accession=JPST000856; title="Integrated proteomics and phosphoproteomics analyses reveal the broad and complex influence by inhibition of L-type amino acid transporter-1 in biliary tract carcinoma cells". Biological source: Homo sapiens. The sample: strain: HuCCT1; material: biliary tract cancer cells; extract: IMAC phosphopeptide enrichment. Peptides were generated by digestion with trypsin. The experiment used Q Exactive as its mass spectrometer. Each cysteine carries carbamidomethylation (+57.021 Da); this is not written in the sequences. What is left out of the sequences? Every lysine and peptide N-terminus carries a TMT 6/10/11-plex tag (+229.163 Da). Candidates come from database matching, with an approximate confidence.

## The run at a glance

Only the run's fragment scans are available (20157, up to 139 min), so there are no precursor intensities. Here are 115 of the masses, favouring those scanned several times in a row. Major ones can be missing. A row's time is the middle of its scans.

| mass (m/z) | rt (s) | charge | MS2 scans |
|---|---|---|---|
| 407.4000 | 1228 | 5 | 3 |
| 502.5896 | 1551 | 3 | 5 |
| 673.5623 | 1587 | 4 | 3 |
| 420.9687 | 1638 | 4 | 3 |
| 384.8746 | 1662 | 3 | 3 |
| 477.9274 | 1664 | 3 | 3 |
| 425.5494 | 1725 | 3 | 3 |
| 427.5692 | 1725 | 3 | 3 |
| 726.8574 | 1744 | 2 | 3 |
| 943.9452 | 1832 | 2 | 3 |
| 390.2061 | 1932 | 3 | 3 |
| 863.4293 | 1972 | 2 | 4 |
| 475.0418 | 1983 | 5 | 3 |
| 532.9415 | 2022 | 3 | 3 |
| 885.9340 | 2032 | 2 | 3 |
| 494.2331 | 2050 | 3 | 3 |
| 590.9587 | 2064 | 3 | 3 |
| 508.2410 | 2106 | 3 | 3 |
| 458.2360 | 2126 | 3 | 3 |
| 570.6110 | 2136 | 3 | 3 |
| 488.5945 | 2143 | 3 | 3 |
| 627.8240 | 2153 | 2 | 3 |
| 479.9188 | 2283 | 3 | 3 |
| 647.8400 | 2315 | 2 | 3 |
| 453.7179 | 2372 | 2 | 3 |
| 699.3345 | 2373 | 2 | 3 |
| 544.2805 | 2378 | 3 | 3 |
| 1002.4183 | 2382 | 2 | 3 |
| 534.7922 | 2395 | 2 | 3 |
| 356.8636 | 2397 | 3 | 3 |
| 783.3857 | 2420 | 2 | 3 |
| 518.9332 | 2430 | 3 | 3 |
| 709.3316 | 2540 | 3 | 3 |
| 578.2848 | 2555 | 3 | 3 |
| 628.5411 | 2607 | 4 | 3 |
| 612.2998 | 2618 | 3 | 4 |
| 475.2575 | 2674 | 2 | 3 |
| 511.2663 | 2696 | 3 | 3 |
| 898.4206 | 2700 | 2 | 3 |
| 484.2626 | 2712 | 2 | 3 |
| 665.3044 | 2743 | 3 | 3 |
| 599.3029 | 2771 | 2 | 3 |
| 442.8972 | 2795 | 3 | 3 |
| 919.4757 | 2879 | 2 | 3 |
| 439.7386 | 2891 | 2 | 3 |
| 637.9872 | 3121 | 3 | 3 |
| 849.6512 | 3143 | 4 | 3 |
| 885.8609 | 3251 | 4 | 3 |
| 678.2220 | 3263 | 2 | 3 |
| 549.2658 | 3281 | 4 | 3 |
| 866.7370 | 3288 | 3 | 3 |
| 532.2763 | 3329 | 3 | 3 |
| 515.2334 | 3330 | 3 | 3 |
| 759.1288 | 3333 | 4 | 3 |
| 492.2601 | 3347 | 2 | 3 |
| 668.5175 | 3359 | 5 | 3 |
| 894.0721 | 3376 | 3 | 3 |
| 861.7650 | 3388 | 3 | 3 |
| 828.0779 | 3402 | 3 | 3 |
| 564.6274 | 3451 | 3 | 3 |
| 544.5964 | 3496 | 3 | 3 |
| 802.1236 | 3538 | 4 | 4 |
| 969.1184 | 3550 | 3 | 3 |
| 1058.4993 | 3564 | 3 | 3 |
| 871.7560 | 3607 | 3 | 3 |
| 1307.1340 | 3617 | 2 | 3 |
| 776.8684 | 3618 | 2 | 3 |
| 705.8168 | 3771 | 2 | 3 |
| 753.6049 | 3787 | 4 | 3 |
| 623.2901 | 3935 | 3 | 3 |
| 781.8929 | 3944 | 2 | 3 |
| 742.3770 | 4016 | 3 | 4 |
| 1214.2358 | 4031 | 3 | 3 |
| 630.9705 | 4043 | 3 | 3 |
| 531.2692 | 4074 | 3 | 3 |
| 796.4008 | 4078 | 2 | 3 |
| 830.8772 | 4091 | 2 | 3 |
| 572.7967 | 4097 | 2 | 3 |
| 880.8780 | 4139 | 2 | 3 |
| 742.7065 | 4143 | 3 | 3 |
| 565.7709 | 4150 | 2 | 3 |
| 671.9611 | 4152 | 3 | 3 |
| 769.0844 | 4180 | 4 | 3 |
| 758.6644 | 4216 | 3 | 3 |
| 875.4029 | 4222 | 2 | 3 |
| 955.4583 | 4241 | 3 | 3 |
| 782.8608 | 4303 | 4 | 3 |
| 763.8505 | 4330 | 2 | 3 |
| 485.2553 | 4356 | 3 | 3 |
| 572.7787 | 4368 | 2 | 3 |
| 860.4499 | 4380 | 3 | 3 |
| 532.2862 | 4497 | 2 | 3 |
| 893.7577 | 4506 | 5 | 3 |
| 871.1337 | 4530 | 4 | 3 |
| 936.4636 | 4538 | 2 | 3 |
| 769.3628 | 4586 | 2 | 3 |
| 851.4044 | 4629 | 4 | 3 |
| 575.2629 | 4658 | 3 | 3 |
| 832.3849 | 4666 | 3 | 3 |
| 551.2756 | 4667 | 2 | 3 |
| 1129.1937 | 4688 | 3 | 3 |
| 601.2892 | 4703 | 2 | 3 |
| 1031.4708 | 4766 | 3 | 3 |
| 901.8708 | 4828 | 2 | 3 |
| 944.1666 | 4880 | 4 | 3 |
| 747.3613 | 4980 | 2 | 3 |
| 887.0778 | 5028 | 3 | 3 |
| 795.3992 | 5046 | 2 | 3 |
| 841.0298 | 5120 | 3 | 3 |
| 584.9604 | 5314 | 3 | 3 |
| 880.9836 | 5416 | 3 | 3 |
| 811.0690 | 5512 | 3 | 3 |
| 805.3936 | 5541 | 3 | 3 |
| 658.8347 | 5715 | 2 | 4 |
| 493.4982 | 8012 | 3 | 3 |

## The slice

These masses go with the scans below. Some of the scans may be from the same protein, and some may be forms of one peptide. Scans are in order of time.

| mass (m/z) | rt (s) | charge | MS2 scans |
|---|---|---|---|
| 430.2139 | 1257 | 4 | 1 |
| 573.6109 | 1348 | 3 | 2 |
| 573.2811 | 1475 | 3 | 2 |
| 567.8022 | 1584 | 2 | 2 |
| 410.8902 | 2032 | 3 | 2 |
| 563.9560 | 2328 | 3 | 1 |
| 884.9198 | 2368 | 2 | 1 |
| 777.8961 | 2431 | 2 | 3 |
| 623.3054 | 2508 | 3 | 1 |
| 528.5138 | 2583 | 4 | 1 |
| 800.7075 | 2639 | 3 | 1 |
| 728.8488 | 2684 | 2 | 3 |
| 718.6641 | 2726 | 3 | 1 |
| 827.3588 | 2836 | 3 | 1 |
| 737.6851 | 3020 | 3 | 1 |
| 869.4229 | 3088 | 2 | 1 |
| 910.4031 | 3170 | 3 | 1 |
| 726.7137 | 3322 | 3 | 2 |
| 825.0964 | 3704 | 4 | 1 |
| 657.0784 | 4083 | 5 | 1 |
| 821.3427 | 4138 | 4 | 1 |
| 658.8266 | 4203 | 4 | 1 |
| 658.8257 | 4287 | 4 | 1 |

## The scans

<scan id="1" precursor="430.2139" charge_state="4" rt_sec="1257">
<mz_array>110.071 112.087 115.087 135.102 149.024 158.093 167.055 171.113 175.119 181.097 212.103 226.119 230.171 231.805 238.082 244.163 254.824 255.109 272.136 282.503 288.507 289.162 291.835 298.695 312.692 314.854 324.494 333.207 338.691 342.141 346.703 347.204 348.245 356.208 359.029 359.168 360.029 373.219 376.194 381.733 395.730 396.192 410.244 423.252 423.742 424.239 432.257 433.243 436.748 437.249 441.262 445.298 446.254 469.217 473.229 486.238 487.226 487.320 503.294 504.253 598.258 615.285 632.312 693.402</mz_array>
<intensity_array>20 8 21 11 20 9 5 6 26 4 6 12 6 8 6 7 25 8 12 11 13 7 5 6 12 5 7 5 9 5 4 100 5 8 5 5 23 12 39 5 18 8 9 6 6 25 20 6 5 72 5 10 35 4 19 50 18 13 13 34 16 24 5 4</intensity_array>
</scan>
Fragment matches:
175.119 y1
289.162 y2
376.194 y3
504.253 y4
632.312 y5
487.320 b2
244.163 b2++
312.692 b3++
396.192 b4++
158.093 y1-NH3
272.136 y2-NH3
359.168 y3-NH3
486.238 y4-H2O
487.226 y4-NH3
615.285 y5-NH3
693.402 b4-H3PO4
347.204 b4-H3PO4++
395.730 b5-H3PO4++
446.254 b6-H3PO4++
226.119 int(PQ)
110.071 imm. H
112.087 imm. R-NH3
230.171 cleaved tag
Call: TRHS[Phospho]PTPQQSNR - 98%

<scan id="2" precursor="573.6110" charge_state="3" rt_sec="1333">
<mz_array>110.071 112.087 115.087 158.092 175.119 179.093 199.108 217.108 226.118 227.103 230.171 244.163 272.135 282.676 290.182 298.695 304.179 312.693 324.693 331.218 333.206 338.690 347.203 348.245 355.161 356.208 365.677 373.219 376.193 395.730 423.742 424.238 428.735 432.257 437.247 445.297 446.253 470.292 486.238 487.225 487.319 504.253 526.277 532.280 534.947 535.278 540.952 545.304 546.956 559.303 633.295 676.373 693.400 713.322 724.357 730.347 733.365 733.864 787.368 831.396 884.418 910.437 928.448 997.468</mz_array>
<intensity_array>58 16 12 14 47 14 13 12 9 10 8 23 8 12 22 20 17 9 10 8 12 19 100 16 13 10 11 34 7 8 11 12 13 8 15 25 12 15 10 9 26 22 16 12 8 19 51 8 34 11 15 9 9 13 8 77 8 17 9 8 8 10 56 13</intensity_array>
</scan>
Compared with scan 1, the neutral mass is about 0.98 Da heavier. The peaks in common include scan 1's b2, b2++, b3++, y1, y3 and y4. Shifted by that mass: scan 1's y5 to 633.295.
Fragment matches:
175.119 y1
376.193 y3
504.253 y4
633.295 y5
730.347 y6
365.677 y6++
331.218 b1
487.319 b2
244.163 b2++
312.693 b3++
356.208 b4++
158.092 y1-NH3
272.135 y2-NH3
486.238 y4-H2O
487.225 y4-NH3
713.322 y6-NH3
910.437 y8-H3PO4
997.468 y9-H3PO4
470.292 b2-NH3
304.179 b3-NH3++
693.400 b4-H2O
347.203 b4-H2O++
395.730 b5-H2O++
446.253 b6-H3PO4++
559.303 b8-H3PO4++
540.952 prec-H3PO4+++
199.108 int(PQ[Deamidated]-CO)
227.103 int(PQ[Deamidated])
355.161 int(PQ[Deamidated]Q)
110.071 imm. H
112.087 imm. R-NH3
230.171 cleaved tag
Call: TRHSPT[Phospho]PQ[Deamidated]QSNR - 90%

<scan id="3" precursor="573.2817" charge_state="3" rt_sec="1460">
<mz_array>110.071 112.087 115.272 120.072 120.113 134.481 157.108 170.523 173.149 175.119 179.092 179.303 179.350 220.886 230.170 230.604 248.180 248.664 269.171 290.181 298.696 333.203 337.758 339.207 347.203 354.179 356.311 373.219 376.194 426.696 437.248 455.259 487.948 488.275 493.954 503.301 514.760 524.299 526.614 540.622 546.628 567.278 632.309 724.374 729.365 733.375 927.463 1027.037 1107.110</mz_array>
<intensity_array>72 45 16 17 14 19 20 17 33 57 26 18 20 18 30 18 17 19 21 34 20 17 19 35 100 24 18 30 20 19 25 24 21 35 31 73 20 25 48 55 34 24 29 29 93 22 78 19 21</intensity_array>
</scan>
The same neutral mass as scan 1, at another charge, but 3 min later. Shared peaks include scan 1's y1, y3 and y5.
Fragment matches:
175.119 y1
376.194 y3
632.309 y5
729.365 y6
927.463 y8
157.108 y1-H2O
347.203 b4-H3PO4++
540.622 prec-H3PO4+++
567.278 prec-H2O+++
354.179 int(PQQ)
110.071 imm. H
112.087 imm. R-NH3
230.170 cleaved tag
Call: TRHS[Phospho]PTPQQSNR - 80%; or T[Phospho]RHSPTPQQSNR - 10%
Positional isomers that this scan does not fully resolve.

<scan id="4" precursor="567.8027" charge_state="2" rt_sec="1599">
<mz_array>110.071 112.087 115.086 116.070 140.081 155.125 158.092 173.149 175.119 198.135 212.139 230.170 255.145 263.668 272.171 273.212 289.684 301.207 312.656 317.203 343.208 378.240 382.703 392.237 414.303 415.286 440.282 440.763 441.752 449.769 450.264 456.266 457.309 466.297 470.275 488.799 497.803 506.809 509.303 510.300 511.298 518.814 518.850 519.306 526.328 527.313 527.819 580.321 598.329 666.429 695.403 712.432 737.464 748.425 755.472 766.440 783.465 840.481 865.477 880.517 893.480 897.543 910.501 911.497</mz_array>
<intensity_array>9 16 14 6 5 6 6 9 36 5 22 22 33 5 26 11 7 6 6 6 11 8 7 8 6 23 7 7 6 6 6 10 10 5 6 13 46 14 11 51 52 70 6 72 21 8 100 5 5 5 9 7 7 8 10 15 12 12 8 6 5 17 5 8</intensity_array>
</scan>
Fragment matches:
175.119 y1
272.171 y2
343.208 y3
511.298 y5
301.207 b1
457.309 b2
158.092 y1-NH3
255.145 y2-NH3
580.321 y6-H3PO4
440.282 b2-NH3
526.328 b3-H3PO4
273.212 a1
518.814 prec-H3PO4++
112.087 imm. R-NH3
230.170 cleaved tag
Call: ARS[Phospho]PAAPR - 99%

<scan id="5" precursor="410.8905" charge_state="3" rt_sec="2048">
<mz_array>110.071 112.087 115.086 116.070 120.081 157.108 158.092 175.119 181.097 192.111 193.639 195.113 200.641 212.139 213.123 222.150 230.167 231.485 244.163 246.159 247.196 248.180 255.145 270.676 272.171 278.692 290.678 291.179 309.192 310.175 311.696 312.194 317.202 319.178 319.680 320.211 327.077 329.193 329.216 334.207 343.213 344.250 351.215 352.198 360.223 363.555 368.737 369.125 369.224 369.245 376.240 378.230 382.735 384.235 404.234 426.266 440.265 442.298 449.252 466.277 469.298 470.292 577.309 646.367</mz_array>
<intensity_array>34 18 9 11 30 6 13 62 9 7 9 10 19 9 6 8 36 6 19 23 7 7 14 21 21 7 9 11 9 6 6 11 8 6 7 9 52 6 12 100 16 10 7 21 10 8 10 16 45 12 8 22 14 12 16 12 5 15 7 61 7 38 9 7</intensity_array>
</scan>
Fragment matches:
175.119 y1
272.171 y2
369.224 y3
466.277 y4
193.639 b1++
244.163 b2++
157.108 y1-H2O
158.092 y1-NH3
255.145 y2-NH3
351.215 y3-H2O
352.198 y3-NH3
449.252 y4-NH3
646.367 y6-H3PO4
470.292 b2-NH3
334.207 b4-H3PO4++
382.735 b5-H3PO4++
378.230 prec-H3PO4+++
195.113 int(PP)
112.087 imm. R-NH3
Call: RTPT[Phospho]PPPR - 99%

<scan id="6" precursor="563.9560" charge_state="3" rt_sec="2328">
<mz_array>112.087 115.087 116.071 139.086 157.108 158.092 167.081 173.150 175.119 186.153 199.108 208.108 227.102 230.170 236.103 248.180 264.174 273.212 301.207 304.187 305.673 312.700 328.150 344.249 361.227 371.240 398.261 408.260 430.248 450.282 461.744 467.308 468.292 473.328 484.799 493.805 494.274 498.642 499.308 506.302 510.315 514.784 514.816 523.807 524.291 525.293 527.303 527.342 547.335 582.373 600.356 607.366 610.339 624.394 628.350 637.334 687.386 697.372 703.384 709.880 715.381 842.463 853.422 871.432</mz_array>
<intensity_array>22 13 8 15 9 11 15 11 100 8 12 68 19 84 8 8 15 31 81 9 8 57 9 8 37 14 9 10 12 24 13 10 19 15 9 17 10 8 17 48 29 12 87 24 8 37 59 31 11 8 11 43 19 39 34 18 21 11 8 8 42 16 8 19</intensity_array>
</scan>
Fragment matches:
175.119 y1
527.342 y4
264.174 y4++
624.394 y5
312.700 y5++
361.227 y6++
301.207 b1
398.261 b2
527.303 b3
157.108 y1-H2O
158.092 y1-NH3
510.315 y4-NH3
607.366 y5-NH3
304.187 y5-NH3++
610.339 b4-H3PO4
697.372 b5-H3PO4
871.432 b7-H3PO4
273.212 a1
499.308 a3
199.108 int(PQ[Deamidated]-CO)
227.102 int(PQ[Deamidated])
450.282 int(PPVR)
547.335 int(PPPVR)
112.087 imm. R-NH3
230.170 cleaved tag
Call: APQ[Deamidated]T[Phospho]SSSPPPVRR - 80%

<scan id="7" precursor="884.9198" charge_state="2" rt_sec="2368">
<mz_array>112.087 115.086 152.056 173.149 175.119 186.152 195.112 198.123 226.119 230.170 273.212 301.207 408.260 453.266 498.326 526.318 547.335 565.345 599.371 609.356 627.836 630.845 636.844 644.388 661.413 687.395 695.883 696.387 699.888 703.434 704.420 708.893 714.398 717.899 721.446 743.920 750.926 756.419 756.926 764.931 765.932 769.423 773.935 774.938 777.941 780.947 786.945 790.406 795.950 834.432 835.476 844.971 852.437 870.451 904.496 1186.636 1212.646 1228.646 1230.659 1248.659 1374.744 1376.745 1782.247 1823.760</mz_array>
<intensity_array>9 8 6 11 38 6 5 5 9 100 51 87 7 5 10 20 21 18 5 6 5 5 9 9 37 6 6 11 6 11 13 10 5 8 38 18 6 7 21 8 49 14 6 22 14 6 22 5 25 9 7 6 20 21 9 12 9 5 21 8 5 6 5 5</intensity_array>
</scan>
Fragment matches:
175.119 y1
721.446 y6
301.207 b1
526.318 b3
714.398 b5
704.420 y6-NH3
609.356 b4-H2O
696.387 b5-H2O
273.212 a1
498.326 a3
547.335 int(PPPVR)
112.087 imm. R-NH3
230.170 cleaved tag
Call: APQTSS[Phospho]S[Phospho]PPPVRR - 80%

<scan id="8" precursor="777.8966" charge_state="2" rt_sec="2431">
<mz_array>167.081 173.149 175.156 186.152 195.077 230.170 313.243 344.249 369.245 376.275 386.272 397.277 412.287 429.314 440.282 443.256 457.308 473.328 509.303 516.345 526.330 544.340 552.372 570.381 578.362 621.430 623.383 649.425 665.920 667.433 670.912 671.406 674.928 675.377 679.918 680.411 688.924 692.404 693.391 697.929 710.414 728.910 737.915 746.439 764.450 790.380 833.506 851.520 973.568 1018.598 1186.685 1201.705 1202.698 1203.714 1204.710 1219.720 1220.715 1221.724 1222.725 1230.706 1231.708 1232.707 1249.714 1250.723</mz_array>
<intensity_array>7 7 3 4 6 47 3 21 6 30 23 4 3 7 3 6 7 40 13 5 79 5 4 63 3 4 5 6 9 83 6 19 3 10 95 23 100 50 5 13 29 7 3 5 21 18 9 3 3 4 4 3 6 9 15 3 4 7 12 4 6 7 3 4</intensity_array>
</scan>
Fragment matches:
376.275 y1
473.328 y2
570.381 y3
667.433 y4
386.272 b1
457.308 b2
552.372 y3-H2O
649.425 y4-H2O
833.506 y6-H3PO4
440.282 b2-NH3
526.330 b3-H3PO4
623.383 b4-H3PO4
790.380 b5-H3PO4
429.314 a2
728.910 prec-H3PO4++
230.170 cleaved tag
Call: RAS[Phospho]PS[Phospho]PPPK - 99%

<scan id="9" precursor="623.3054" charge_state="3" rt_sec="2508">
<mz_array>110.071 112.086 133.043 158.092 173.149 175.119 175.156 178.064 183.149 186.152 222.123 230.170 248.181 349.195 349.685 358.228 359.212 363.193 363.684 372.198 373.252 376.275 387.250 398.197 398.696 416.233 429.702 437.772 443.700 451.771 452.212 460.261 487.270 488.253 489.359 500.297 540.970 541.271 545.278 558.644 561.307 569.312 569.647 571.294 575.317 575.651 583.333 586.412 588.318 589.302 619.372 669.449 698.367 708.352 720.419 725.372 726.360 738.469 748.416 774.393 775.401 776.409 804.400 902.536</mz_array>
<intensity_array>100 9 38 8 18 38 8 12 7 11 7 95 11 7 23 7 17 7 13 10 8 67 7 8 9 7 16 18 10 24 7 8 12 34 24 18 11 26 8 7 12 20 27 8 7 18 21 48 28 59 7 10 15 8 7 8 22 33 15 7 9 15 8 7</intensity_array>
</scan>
Fragment matches:
175.119 y1
416.233 b2
387.250 b3++
902.536 b4
451.771 b4++
500.297 b5++
158.092 y1-NH3
541.271 y5-CH4SO
583.333 b7-H3PO4++
112.086 imm. R-NH3
230.170 cleaved tag
Call: GEKEPPS[Phospho]PGM[Oxidation]ER - 90%

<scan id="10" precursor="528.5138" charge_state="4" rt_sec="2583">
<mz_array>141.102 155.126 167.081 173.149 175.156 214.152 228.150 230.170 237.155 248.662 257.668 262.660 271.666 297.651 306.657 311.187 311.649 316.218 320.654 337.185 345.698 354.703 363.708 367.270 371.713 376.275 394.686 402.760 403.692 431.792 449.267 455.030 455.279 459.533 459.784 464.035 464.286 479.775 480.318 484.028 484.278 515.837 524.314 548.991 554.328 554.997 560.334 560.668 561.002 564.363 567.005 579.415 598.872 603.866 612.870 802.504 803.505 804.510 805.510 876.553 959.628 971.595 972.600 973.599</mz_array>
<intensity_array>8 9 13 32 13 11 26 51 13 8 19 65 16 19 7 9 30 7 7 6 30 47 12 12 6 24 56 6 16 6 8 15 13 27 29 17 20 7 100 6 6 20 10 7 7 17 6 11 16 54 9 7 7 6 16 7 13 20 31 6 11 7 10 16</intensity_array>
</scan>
Fragment matches:
376.275 y1
367.270 y2++
431.792 y3++
959.628 y4
480.318 y4++
515.837 y5++
564.363 y6++
598.872 y7-H3PO4++
228.150 b2-H3PO4++
311.649 b3-H3PO4++
230.170 cleaved tag
Call: S[Phospho]RS[Phospho]PS[Phospho]PAPEKK - 90%

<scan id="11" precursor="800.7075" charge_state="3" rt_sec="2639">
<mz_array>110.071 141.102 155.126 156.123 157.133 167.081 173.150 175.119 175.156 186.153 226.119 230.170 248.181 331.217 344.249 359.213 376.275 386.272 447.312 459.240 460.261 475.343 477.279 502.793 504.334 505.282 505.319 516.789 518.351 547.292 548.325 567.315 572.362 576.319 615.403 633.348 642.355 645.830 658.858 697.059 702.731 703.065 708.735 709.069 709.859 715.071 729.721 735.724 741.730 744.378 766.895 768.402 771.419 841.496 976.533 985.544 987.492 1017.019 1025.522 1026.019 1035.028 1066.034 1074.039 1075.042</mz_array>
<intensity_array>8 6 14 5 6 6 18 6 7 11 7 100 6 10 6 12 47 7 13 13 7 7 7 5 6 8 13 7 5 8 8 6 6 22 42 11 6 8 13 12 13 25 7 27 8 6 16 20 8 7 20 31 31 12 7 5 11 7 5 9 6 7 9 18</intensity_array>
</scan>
Fragment matches:
376.275 y1
447.312 y2
518.351 y3
615.403 y4
841.496 y6
985.544 y8
386.272 b1
230.170 cleaved tag
Call: RVSS[Phospho]SRS[Phospho]VS[Phospho]GSPEPAAK - 10%; or RVSS[Phospho]S[Phospho]RSVS[Phospho]GSPEPAAK - 10%; or RVSSS[Phospho]RS[Phospho]VS[Phospho]GSPEPAAK - 10%; or RVSS[Phospho]S[Phospho]RS[Phospho]VSGSPEPAAK - 5%
Positional isomers that this scan does not fully resolve.

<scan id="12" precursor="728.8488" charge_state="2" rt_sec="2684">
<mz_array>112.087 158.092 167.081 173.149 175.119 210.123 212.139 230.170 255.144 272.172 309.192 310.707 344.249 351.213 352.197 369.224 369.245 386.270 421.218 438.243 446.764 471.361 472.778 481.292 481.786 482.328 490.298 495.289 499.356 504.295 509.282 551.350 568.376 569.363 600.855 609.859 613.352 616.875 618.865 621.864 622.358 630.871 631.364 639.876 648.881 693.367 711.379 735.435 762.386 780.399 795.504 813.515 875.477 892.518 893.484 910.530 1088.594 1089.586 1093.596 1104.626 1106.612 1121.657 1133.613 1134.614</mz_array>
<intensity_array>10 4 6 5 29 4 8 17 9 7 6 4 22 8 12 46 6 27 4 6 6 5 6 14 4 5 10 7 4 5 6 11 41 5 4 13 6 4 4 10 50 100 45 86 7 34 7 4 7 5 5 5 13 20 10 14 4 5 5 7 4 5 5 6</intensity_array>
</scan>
Fragment matches:
175.119 y1
272.172 y2
369.224 y3
386.270 b1
499.356 b2
158.092 y1-NH3
255.144 y2-NH3
351.213 y3-H2O
352.197 y3-NH3
438.243 y4-H3PO4
509.282 y5-H3PO4
693.367 y7-H3PO4
482.328 b2-NH3
568.376 b3-H3PO4
471.361 a2
112.087 imm. R-NH3
230.170 cleaved tag
Call: RLS[Phospho]PSAS[Phospho]PPR - 90%; or RLS[Phospho]PS[Phospho]ASPPR - 10%
Positional isomers that this scan does not fully resolve.

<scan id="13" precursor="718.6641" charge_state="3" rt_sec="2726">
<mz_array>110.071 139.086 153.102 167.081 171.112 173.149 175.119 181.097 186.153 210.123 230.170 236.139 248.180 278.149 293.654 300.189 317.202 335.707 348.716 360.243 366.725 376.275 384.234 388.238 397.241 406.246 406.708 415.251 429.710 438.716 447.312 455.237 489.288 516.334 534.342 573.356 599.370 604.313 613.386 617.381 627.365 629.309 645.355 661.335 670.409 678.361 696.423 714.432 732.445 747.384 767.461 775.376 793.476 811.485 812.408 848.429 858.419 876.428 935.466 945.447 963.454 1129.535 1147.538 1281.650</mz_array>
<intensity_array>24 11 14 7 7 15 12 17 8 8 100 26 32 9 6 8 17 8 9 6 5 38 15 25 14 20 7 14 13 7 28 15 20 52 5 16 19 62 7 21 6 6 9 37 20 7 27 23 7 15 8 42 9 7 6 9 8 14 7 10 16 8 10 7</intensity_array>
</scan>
Fragment matches:
376.275 y1
447.312 y2
812.408 y5
406.708 y5++
455.237 y6++
317.202 b1
388.238 b2
489.288 b3
604.313 b4
661.335 b5
775.376 b6
876.428 b7
963.454 b8
516.334 y3-H3PO4
617.381 y4-H3PO4
714.432 y5-H3PO4
811.485 y6-H3PO4
406.246 y6-H3PO4++
858.419 b7-H2O
945.447 b8-H2O
1147.538 b10-H3PO4
360.243 a2
747.384 a6
848.429 a7
935.466 a8
230.170 cleaved tag
Call: SATDGNTSTT[Phospho]PPTS[Phospho]AK - 45%; or SATDGNTSTT[Phospho]PPT[Phospho]SAK - 35%; or SATDGNTST[Phospho]TPPTS[Phospho]AK - 10%; or SATDGNTST[Phospho]TPPT[Phospho]SAK - 5%
Positional isomers that this scan does not fully resolve.

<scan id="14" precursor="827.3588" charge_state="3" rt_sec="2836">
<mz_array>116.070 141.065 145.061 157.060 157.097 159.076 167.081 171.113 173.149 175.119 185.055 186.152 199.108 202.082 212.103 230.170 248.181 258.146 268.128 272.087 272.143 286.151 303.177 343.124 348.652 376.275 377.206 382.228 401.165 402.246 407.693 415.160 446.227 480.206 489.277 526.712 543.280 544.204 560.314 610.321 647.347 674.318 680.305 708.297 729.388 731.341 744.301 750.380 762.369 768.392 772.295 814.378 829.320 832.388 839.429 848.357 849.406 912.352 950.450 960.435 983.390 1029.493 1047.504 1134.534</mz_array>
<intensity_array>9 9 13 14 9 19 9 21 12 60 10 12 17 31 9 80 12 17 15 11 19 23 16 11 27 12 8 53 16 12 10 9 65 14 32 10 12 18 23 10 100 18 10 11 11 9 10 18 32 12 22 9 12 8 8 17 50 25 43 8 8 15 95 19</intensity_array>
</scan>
Fragment matches:
175.119 y1
303.177 y2
402.246 y3
489.277 y4
560.314 y5
647.347 y6
762.369 y7
849.406 y8
950.450 y9
1047.504 y10
1134.534 y11
377.206 b1
544.204 b2
772.295 b4
829.320 b5
286.151 y2-NH3
1029.493 y10-H2O
446.227 b2-H3PO4
480.206 b2-CH4SO
543.280 b3-H3PO4
674.318 b4-H3PO4
708.297 b4-CH4SO
731.341 b5-H3PO4
832.388 b6-H3PO4
912.352 b6-H2O
983.390 b7-H2O
744.301 a4
141.065 int(GT-H2O)
145.061 int(SG)
159.076 int(GT)
171.113 int(PT-CO)
199.108 int(PT)
202.082 int(SN)
258.146 int(ASV)
401.165 int(PTSD)
230.170 cleaved tag
Call: M[Oxidation]S[Phospho]PMGTASGSNSPTSDSASVQR - 99%

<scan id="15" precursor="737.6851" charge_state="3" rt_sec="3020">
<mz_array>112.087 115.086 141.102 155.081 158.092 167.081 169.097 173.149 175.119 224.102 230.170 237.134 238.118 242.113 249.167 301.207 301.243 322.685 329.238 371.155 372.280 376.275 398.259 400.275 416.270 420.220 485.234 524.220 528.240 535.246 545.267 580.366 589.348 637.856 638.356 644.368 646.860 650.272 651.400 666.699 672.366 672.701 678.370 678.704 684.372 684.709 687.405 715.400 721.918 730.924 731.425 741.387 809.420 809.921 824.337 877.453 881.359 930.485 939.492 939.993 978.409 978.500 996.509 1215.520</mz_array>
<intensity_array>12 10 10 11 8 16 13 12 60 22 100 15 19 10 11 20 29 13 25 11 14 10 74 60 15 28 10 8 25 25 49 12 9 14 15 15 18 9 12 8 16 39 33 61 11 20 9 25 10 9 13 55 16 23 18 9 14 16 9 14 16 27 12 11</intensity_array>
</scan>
Fragment matches:
175.119 y1
545.267 y5
741.387 y7
996.509 y10
329.238 b1
158.092 y1-NH3
528.240 y5-NH3
978.500 y10-H2O
809.420 y16-H3PO4++
398.259 b2-H3PO4
301.243 a1
224.102 int(PGS-H2O)
242.113 int(PGS)
371.155 int(PGSE)
112.087 imm. R-NH3
230.170 cleaved tag
809.921 y16-H3PO4++ 13C
Call: VS[Phospho]PTTS[Phospho]PRPASPVPGSER - 30%; or VS[Phospho]PTT[Phospho]SPRPASPVPGSER - 15%; or VS[Phospho]PTTSPRPAS[Phospho]PVPGSER - 10%; or VS[Phospho]PT[Phospho]TSPRPASPVPGSER - 10%
Positional isomers that this scan does not fully resolve.

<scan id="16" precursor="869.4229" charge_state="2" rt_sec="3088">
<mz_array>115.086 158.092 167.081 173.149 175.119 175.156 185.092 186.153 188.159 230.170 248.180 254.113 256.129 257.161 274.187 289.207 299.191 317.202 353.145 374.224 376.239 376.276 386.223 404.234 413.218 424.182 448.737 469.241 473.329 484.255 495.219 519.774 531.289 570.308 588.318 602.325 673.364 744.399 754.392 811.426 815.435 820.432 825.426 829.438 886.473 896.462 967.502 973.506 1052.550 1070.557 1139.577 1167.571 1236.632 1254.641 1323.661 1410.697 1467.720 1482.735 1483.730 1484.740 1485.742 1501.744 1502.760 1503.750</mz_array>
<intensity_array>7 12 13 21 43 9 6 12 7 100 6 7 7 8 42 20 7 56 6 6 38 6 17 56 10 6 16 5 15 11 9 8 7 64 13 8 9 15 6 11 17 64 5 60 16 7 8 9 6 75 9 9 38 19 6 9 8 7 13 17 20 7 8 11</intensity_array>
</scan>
Fragment matches:
175.119 y1
274.187 y2
531.289 y4
602.325 y5
673.364 y6
744.399 y7
815.435 y8
886.473 y9
973.506 y10
1070.557 y11
317.202 b1
404.234 b2
158.092 y1-NH3
257.161 y2-NH3
1052.550 y11-H2O
1139.577 y12-H3PO4
1236.632 y13-H3PO4
1323.661 y14-H3PO4
386.223 b2-H2O
570.308 b4-H3PO4
754.392 b6-H3PO4
825.426 b7-H3PO4
896.462 b8-H3PO4
967.502 b9-H3PO4
289.207 a1
376.239 a2
820.432 prec-H3PO4++
167.081 int(SP-H2O)
185.092 int(SP)
256.129 int(PSA)
469.241 int(PSAAAA)
230.170 cleaved tag
Call: SSPS[Phospho]PSAAAAAQEVR - 95%

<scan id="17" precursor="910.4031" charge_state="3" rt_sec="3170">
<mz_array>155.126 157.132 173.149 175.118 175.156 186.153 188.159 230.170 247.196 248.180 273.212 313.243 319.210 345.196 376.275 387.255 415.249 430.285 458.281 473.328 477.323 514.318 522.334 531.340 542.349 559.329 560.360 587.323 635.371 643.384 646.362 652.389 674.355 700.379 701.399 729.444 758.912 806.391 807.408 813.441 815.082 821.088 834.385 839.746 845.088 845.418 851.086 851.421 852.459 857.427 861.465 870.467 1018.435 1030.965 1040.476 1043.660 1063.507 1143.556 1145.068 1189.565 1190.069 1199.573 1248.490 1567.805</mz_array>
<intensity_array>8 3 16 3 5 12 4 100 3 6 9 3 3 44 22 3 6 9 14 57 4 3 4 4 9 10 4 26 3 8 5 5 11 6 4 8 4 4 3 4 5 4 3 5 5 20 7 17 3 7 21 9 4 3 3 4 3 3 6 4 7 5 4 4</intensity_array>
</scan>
Fragment matches:
376.275 y1
473.328 y2
560.360 y3
345.196 b1
458.281 b2
587.323 b3
674.355 b4
834.385 b5
542.349 y3-H2O
1043.660 y6-H3PO4
522.334 y6-H3PO4++
643.384 y8-H3PO4++
1018.435 b7-H3PO4
1248.490 b9-H3PO4
430.285 a2
559.329 a3
646.362 a4
806.391 a5
230.170 cleaved tag
Call: DLESCS[Phospho]DDDNQGS[Phospho]KSPK - 80%; or DLESCS[Phospho]DDDNQGSKS[Phospho]PK - 20%
Positional isomers that this scan does not fully resolve.

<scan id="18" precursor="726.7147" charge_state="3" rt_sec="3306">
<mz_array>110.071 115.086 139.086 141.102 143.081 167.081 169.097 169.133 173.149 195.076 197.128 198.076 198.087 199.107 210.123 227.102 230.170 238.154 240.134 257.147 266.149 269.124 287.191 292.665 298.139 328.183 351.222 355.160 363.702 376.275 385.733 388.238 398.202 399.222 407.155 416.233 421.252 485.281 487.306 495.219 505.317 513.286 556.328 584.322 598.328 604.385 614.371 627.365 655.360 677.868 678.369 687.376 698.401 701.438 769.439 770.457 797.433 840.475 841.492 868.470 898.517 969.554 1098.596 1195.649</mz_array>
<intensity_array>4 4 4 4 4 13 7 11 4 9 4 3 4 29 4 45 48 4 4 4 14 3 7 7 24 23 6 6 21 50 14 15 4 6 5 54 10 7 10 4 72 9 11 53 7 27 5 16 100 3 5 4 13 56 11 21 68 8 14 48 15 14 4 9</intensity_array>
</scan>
Fragment matches: -
Call: unidentified

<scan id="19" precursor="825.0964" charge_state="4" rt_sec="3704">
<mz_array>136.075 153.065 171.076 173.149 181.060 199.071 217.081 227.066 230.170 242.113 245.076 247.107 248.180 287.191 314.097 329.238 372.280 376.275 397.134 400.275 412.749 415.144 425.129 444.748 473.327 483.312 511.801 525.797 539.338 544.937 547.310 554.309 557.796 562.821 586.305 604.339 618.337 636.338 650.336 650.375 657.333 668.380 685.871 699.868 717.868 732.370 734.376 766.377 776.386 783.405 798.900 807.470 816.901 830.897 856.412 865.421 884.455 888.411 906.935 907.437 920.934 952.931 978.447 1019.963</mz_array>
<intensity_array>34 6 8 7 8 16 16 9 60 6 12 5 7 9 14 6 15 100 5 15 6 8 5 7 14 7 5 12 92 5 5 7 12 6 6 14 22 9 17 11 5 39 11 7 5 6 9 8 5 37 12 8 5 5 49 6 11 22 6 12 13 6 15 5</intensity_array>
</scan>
Fragment matches:
376.275 y1
539.338 y2
668.380 y3
783.405 y4
884.455 y5
287.191 b1
400.275 b2
547.310 b3
444.748 b7++
557.796 b9++
586.305 b10++
650.336 b11++
650.375 y3-H2O
766.377 y4-NH3
483.312 b3-CH4SO
830.897 b14-H3PO4++
888.411 b15-H3PO4++
952.931 b16-H3PO4++
372.280 a2
199.071 int(DT-H2O)
217.081 int(DT)
227.066 int(ED-H2O)
245.076 int(ED)
136.075 imm. Y
230.170 cleaved tag
Call: GLM[Oxidation]AGGRPEGQYS[Phospho]EDEDT[Phospho]DTDEYK - 95%

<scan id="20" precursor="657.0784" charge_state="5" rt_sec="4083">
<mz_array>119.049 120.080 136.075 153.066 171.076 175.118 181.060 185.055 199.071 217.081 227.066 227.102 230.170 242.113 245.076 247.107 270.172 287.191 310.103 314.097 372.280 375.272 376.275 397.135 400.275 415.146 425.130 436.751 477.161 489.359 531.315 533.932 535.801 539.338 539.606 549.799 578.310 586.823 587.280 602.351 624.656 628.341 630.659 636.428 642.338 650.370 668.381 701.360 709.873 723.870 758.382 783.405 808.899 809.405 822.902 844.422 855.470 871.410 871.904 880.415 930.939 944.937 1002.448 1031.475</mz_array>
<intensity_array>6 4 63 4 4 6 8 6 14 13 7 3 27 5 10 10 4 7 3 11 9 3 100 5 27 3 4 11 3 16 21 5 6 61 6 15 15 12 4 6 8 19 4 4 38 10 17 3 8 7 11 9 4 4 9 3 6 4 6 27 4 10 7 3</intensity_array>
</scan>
Against scan 19, the neutral mass is about 16.00 Da lighter. Recurring here: scan 19's b1, b2, y1, y2, y3 and y4. Shifted by that mass, divided by the ion's charge: that scan's b3 to 531.315, b7++ to 436.751, b9++ to 549.799, b10++ to 578.310, b11++ to 642.338.
Fragment matches:
376.275 y1
539.338 y2
270.172 y2++
668.381 y3
783.405 y4
287.191 b1
400.275 b2
531.315 b3
602.351 b4
436.751 b7++
549.799 b9++
578.310 b10++
642.338 b11++
723.870 b12++
650.370 y3-H2O
855.470 b7-NH3
758.382 b13-H3PO4++
822.902 b14-H3PO4++
880.415 b15-H3PO4++
944.937 b16-H3PO4++
1002.448 b17-H3PO4++
372.280 a2
199.071 int(DT-H2O)
217.081 int(DT)
227.066 int(ED-H2O)
227.102 int(PE)
245.076 int(ED)
136.075 imm. Y
230.170 cleaved tag
Call: GLMAGGRPEGQYS[Phospho]EDEDTDT[Phospho]DEYK - 50%; or GLMAGGRPEGQYS[Phospho]EDEDT[Phospho]DTDEYK - 50%
Positional isomers that this scan does not fully resolve.

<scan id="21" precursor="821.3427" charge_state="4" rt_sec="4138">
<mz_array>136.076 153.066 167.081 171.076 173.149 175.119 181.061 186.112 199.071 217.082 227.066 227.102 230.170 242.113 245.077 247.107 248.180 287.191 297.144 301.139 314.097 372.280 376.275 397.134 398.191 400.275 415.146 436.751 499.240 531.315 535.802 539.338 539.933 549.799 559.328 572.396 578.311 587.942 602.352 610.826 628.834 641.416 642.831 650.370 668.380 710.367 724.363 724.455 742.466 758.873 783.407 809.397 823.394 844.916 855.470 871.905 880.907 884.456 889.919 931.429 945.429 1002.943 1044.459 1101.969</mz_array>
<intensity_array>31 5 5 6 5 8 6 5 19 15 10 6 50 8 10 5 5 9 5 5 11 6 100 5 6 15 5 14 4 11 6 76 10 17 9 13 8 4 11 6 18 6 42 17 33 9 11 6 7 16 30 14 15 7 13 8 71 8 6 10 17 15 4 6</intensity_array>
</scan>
Fragment matches:
376.275 y1
539.338 y2
668.380 y3
783.407 y4
884.456 y5
287.191 b1
400.275 b2
531.315 b3
602.352 b4
436.751 b7++
549.799 b9++
578.311 b10++
650.370 y3-H2O
855.470 b7-NH3
372.280 a2
199.071 int(SE-H2O)
217.082 int(SE)
227.066 int(ED-H2O)
227.102 int(PE)
245.077 int(ED)
136.076 imm. Y
230.170 cleaved tag
Call: GLMAGGRPEGQY[Phospho]SEDEDT[Phospho]DTDEYK isolated at M+1 - 30%; or GLMAGGRPEGQY[Phospho]S[Phospho]EDEDTDTDEYK isolated at M+1 - 25%; or GLMAGGRPEGQYS[Phospho]EDEDT[Phospho]DTDEYK isolated at M+1 - 25%; or GLMAGGRPEGQ[Deamidated]Y[Phospho]SEDEDT[Phospho]DTDEYK - 15%

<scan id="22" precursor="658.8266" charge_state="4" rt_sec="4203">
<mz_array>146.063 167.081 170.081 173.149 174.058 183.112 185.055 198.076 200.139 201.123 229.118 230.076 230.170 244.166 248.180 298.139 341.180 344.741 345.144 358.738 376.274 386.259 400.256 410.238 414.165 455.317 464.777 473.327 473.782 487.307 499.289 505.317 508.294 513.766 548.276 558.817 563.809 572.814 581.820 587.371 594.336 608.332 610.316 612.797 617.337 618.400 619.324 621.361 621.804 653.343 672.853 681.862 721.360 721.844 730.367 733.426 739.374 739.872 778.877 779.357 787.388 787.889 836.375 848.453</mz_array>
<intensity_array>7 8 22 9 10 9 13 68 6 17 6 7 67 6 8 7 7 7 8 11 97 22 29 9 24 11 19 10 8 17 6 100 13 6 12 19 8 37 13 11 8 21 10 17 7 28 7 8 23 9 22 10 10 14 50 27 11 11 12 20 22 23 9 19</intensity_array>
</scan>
Fragment matches:
376.274 y1
505.317 y2
618.400 y3
733.426 y4
848.453 y5
358.738 b2++
513.766 b4++
621.804 b6++
721.844 b8++
779.357 b9++
836.375 b10++
487.307 y2-H2O
400.256 b3-H3PO4++
464.777 b4-H3PO4++
508.294 b5-H3PO4++
548.276 b5-H2O++
572.814 b6-H3PO4++
612.797 b6-H2O++
608.332 b7-H3PO4++
672.853 b8-H3PO4++
730.367 b9-H3PO4++
787.388 b10-H3PO4++
201.123 int(LD-CO)
229.118 int(LD)
230.076 int(DN)
230.170 cleaved tag
787.889 b10-H3PO4++ 13C
Call: KET[Phospho]ESEAEDNLDDLEK - 95%

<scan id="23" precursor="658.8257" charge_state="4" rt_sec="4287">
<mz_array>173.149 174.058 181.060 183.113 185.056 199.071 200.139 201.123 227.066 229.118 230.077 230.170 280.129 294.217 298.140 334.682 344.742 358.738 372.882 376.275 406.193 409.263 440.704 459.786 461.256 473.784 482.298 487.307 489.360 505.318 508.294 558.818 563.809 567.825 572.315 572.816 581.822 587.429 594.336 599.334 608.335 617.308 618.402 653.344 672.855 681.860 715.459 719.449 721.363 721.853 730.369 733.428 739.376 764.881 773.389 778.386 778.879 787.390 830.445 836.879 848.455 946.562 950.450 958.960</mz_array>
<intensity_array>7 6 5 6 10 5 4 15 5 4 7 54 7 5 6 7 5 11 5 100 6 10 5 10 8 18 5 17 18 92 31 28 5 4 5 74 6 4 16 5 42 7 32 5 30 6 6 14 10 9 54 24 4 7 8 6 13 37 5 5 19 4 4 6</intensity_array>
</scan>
The same precursor as scan 22. A modification may sit on another residue here, which would move the fragments between the two sites. Recurring here: scan 22's b2++, y1, y2, y3, y4 and y5.
Fragment matches:
376.275 y1
505.318 y2
618.402 y3
733.428 y4
848.455 y5
587.429 b1
294.217 b1++
358.738 b2++
409.263 b3++
946.562 b4
473.784 b4++
487.307 y2-H2O
830.445 y5-H2O
508.294 b5-H3PO4++
572.816 b6-H3PO4++
608.335 b7-H3PO4++
672.855 b8-H3PO4++
730.369 b9-H3PO4++
787.390 b10-H3PO4++
958.960 b13-H3PO4++
201.123 int(LD-CO)
229.118 int(LD)
230.077 int(DN)
230.170 cleaved tag
Call: KETES[Phospho]EAEDNLDDLEK - 99%

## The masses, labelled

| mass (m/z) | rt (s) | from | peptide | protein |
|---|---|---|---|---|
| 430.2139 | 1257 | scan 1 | TRHS[Phospho]PTPQQSNR | SRRM1 |
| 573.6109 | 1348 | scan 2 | TRHSPT[Phospho]PQ[Deamidated]QSNR | SRRM1 |
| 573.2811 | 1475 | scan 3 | TRHS[Phospho]PTPQQSNR (site uncertain) | SRRM1 |
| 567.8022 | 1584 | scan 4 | ARS[Phospho]PAAPR | GAS2L1 |
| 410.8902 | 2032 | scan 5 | RTPT[Phospho]PPPR | SRRM1 |
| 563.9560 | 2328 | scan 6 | APQ[Deamidated]T[Phospho]SSSPPPVRR (uncertain) | SRRM1, if the peptide is right |
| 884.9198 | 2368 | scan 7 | APQTSS[Phospho]S[Phospho]PPPVRR (uncertain) | SRRM1, if the peptide is right |
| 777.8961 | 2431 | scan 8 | RAS[Phospho]PS[Phospho]PPPK | SRRM1 |
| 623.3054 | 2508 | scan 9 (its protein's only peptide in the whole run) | GEKEPPS[Phospho]PGM[Oxidation]ER | RRP1 (rests on one peptide) |
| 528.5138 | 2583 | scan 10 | S[Phospho]RS[Phospho]PS[Phospho]PAPEKK | SRRM1 |
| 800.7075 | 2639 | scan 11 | RVSS[Phospho]SRS[Phospho]VS[Phospho]GSPEPAAK (only a guess) | SRRM1, if the peptide is right |
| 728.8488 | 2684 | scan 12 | RLS[Phospho]PSAS[Phospho]PPR (site uncertain) | SRRM1 |
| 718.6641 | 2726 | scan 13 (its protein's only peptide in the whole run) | SATDGNTSTT[Phospho]PPTS[Phospho]AK (site uncertain) | CUL4B (rests on one peptide) |
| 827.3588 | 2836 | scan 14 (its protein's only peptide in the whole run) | M[Oxidation]S[Phospho]PMGTASGSNSPTSDSASVQR | ZFAND5 (rests on one peptide) |
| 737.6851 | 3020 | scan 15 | VS[Phospho]PTTS[Phospho]PRPASPVPGSER (only a guess) | GAS2L1, if the peptide is right |
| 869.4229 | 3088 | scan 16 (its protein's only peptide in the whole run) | SSPS[Phospho]PSAAAAAQEVR | CUL4B (rests on one peptide) |
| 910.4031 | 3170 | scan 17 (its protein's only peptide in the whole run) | DLESCS[Phospho]DDDNQGS[Phospho]KSPK (site uncertain) | GPATCH4 (rests on one peptide) |
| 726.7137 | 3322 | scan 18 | no label | - |
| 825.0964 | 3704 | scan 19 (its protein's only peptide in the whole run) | GLM[Oxidation]AGGRPEGQYS[Phospho]EDEDT[Phospho]DTDEYK | RIC8A (rests on one peptide) |
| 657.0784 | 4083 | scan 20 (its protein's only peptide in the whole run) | GLMAGGRPEGQYS[Phospho]EDEDTDT[Phospho]DEYK (site uncertain) | RIC8A (rests on one peptide) |
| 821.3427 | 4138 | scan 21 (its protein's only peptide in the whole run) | GLMAGGRPEGQY[Phospho]SEDEDT[Phospho]DTDEYK isolated at M+1 (modification uncertain) | RIC8A (rests on one peptide) |
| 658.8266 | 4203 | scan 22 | KET[Phospho]ESEAEDNLDDLEK | SRRM1 |
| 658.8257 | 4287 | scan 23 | KETES[Phospho]EAEDNLDDLEK | SRRM1 |

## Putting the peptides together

- Scans 1, 2, 3, 5, 8, 10, 12, 22 and 23: 6 peptides of Serine/arginine repetitive matrix protein 1 (SRRM1, Q8IYB3). These scans cover residues 207-217, 387-396, 411-422, 571-578, 624-632 and 870-885 of its 904 residues. Scans 6, 7 and 11 may belong here too.
- Scans 13 and 16: 2 peptides of Cullin-4B (CUL4B, Q13620). These scans cover residues 25-55 of its 913 residues.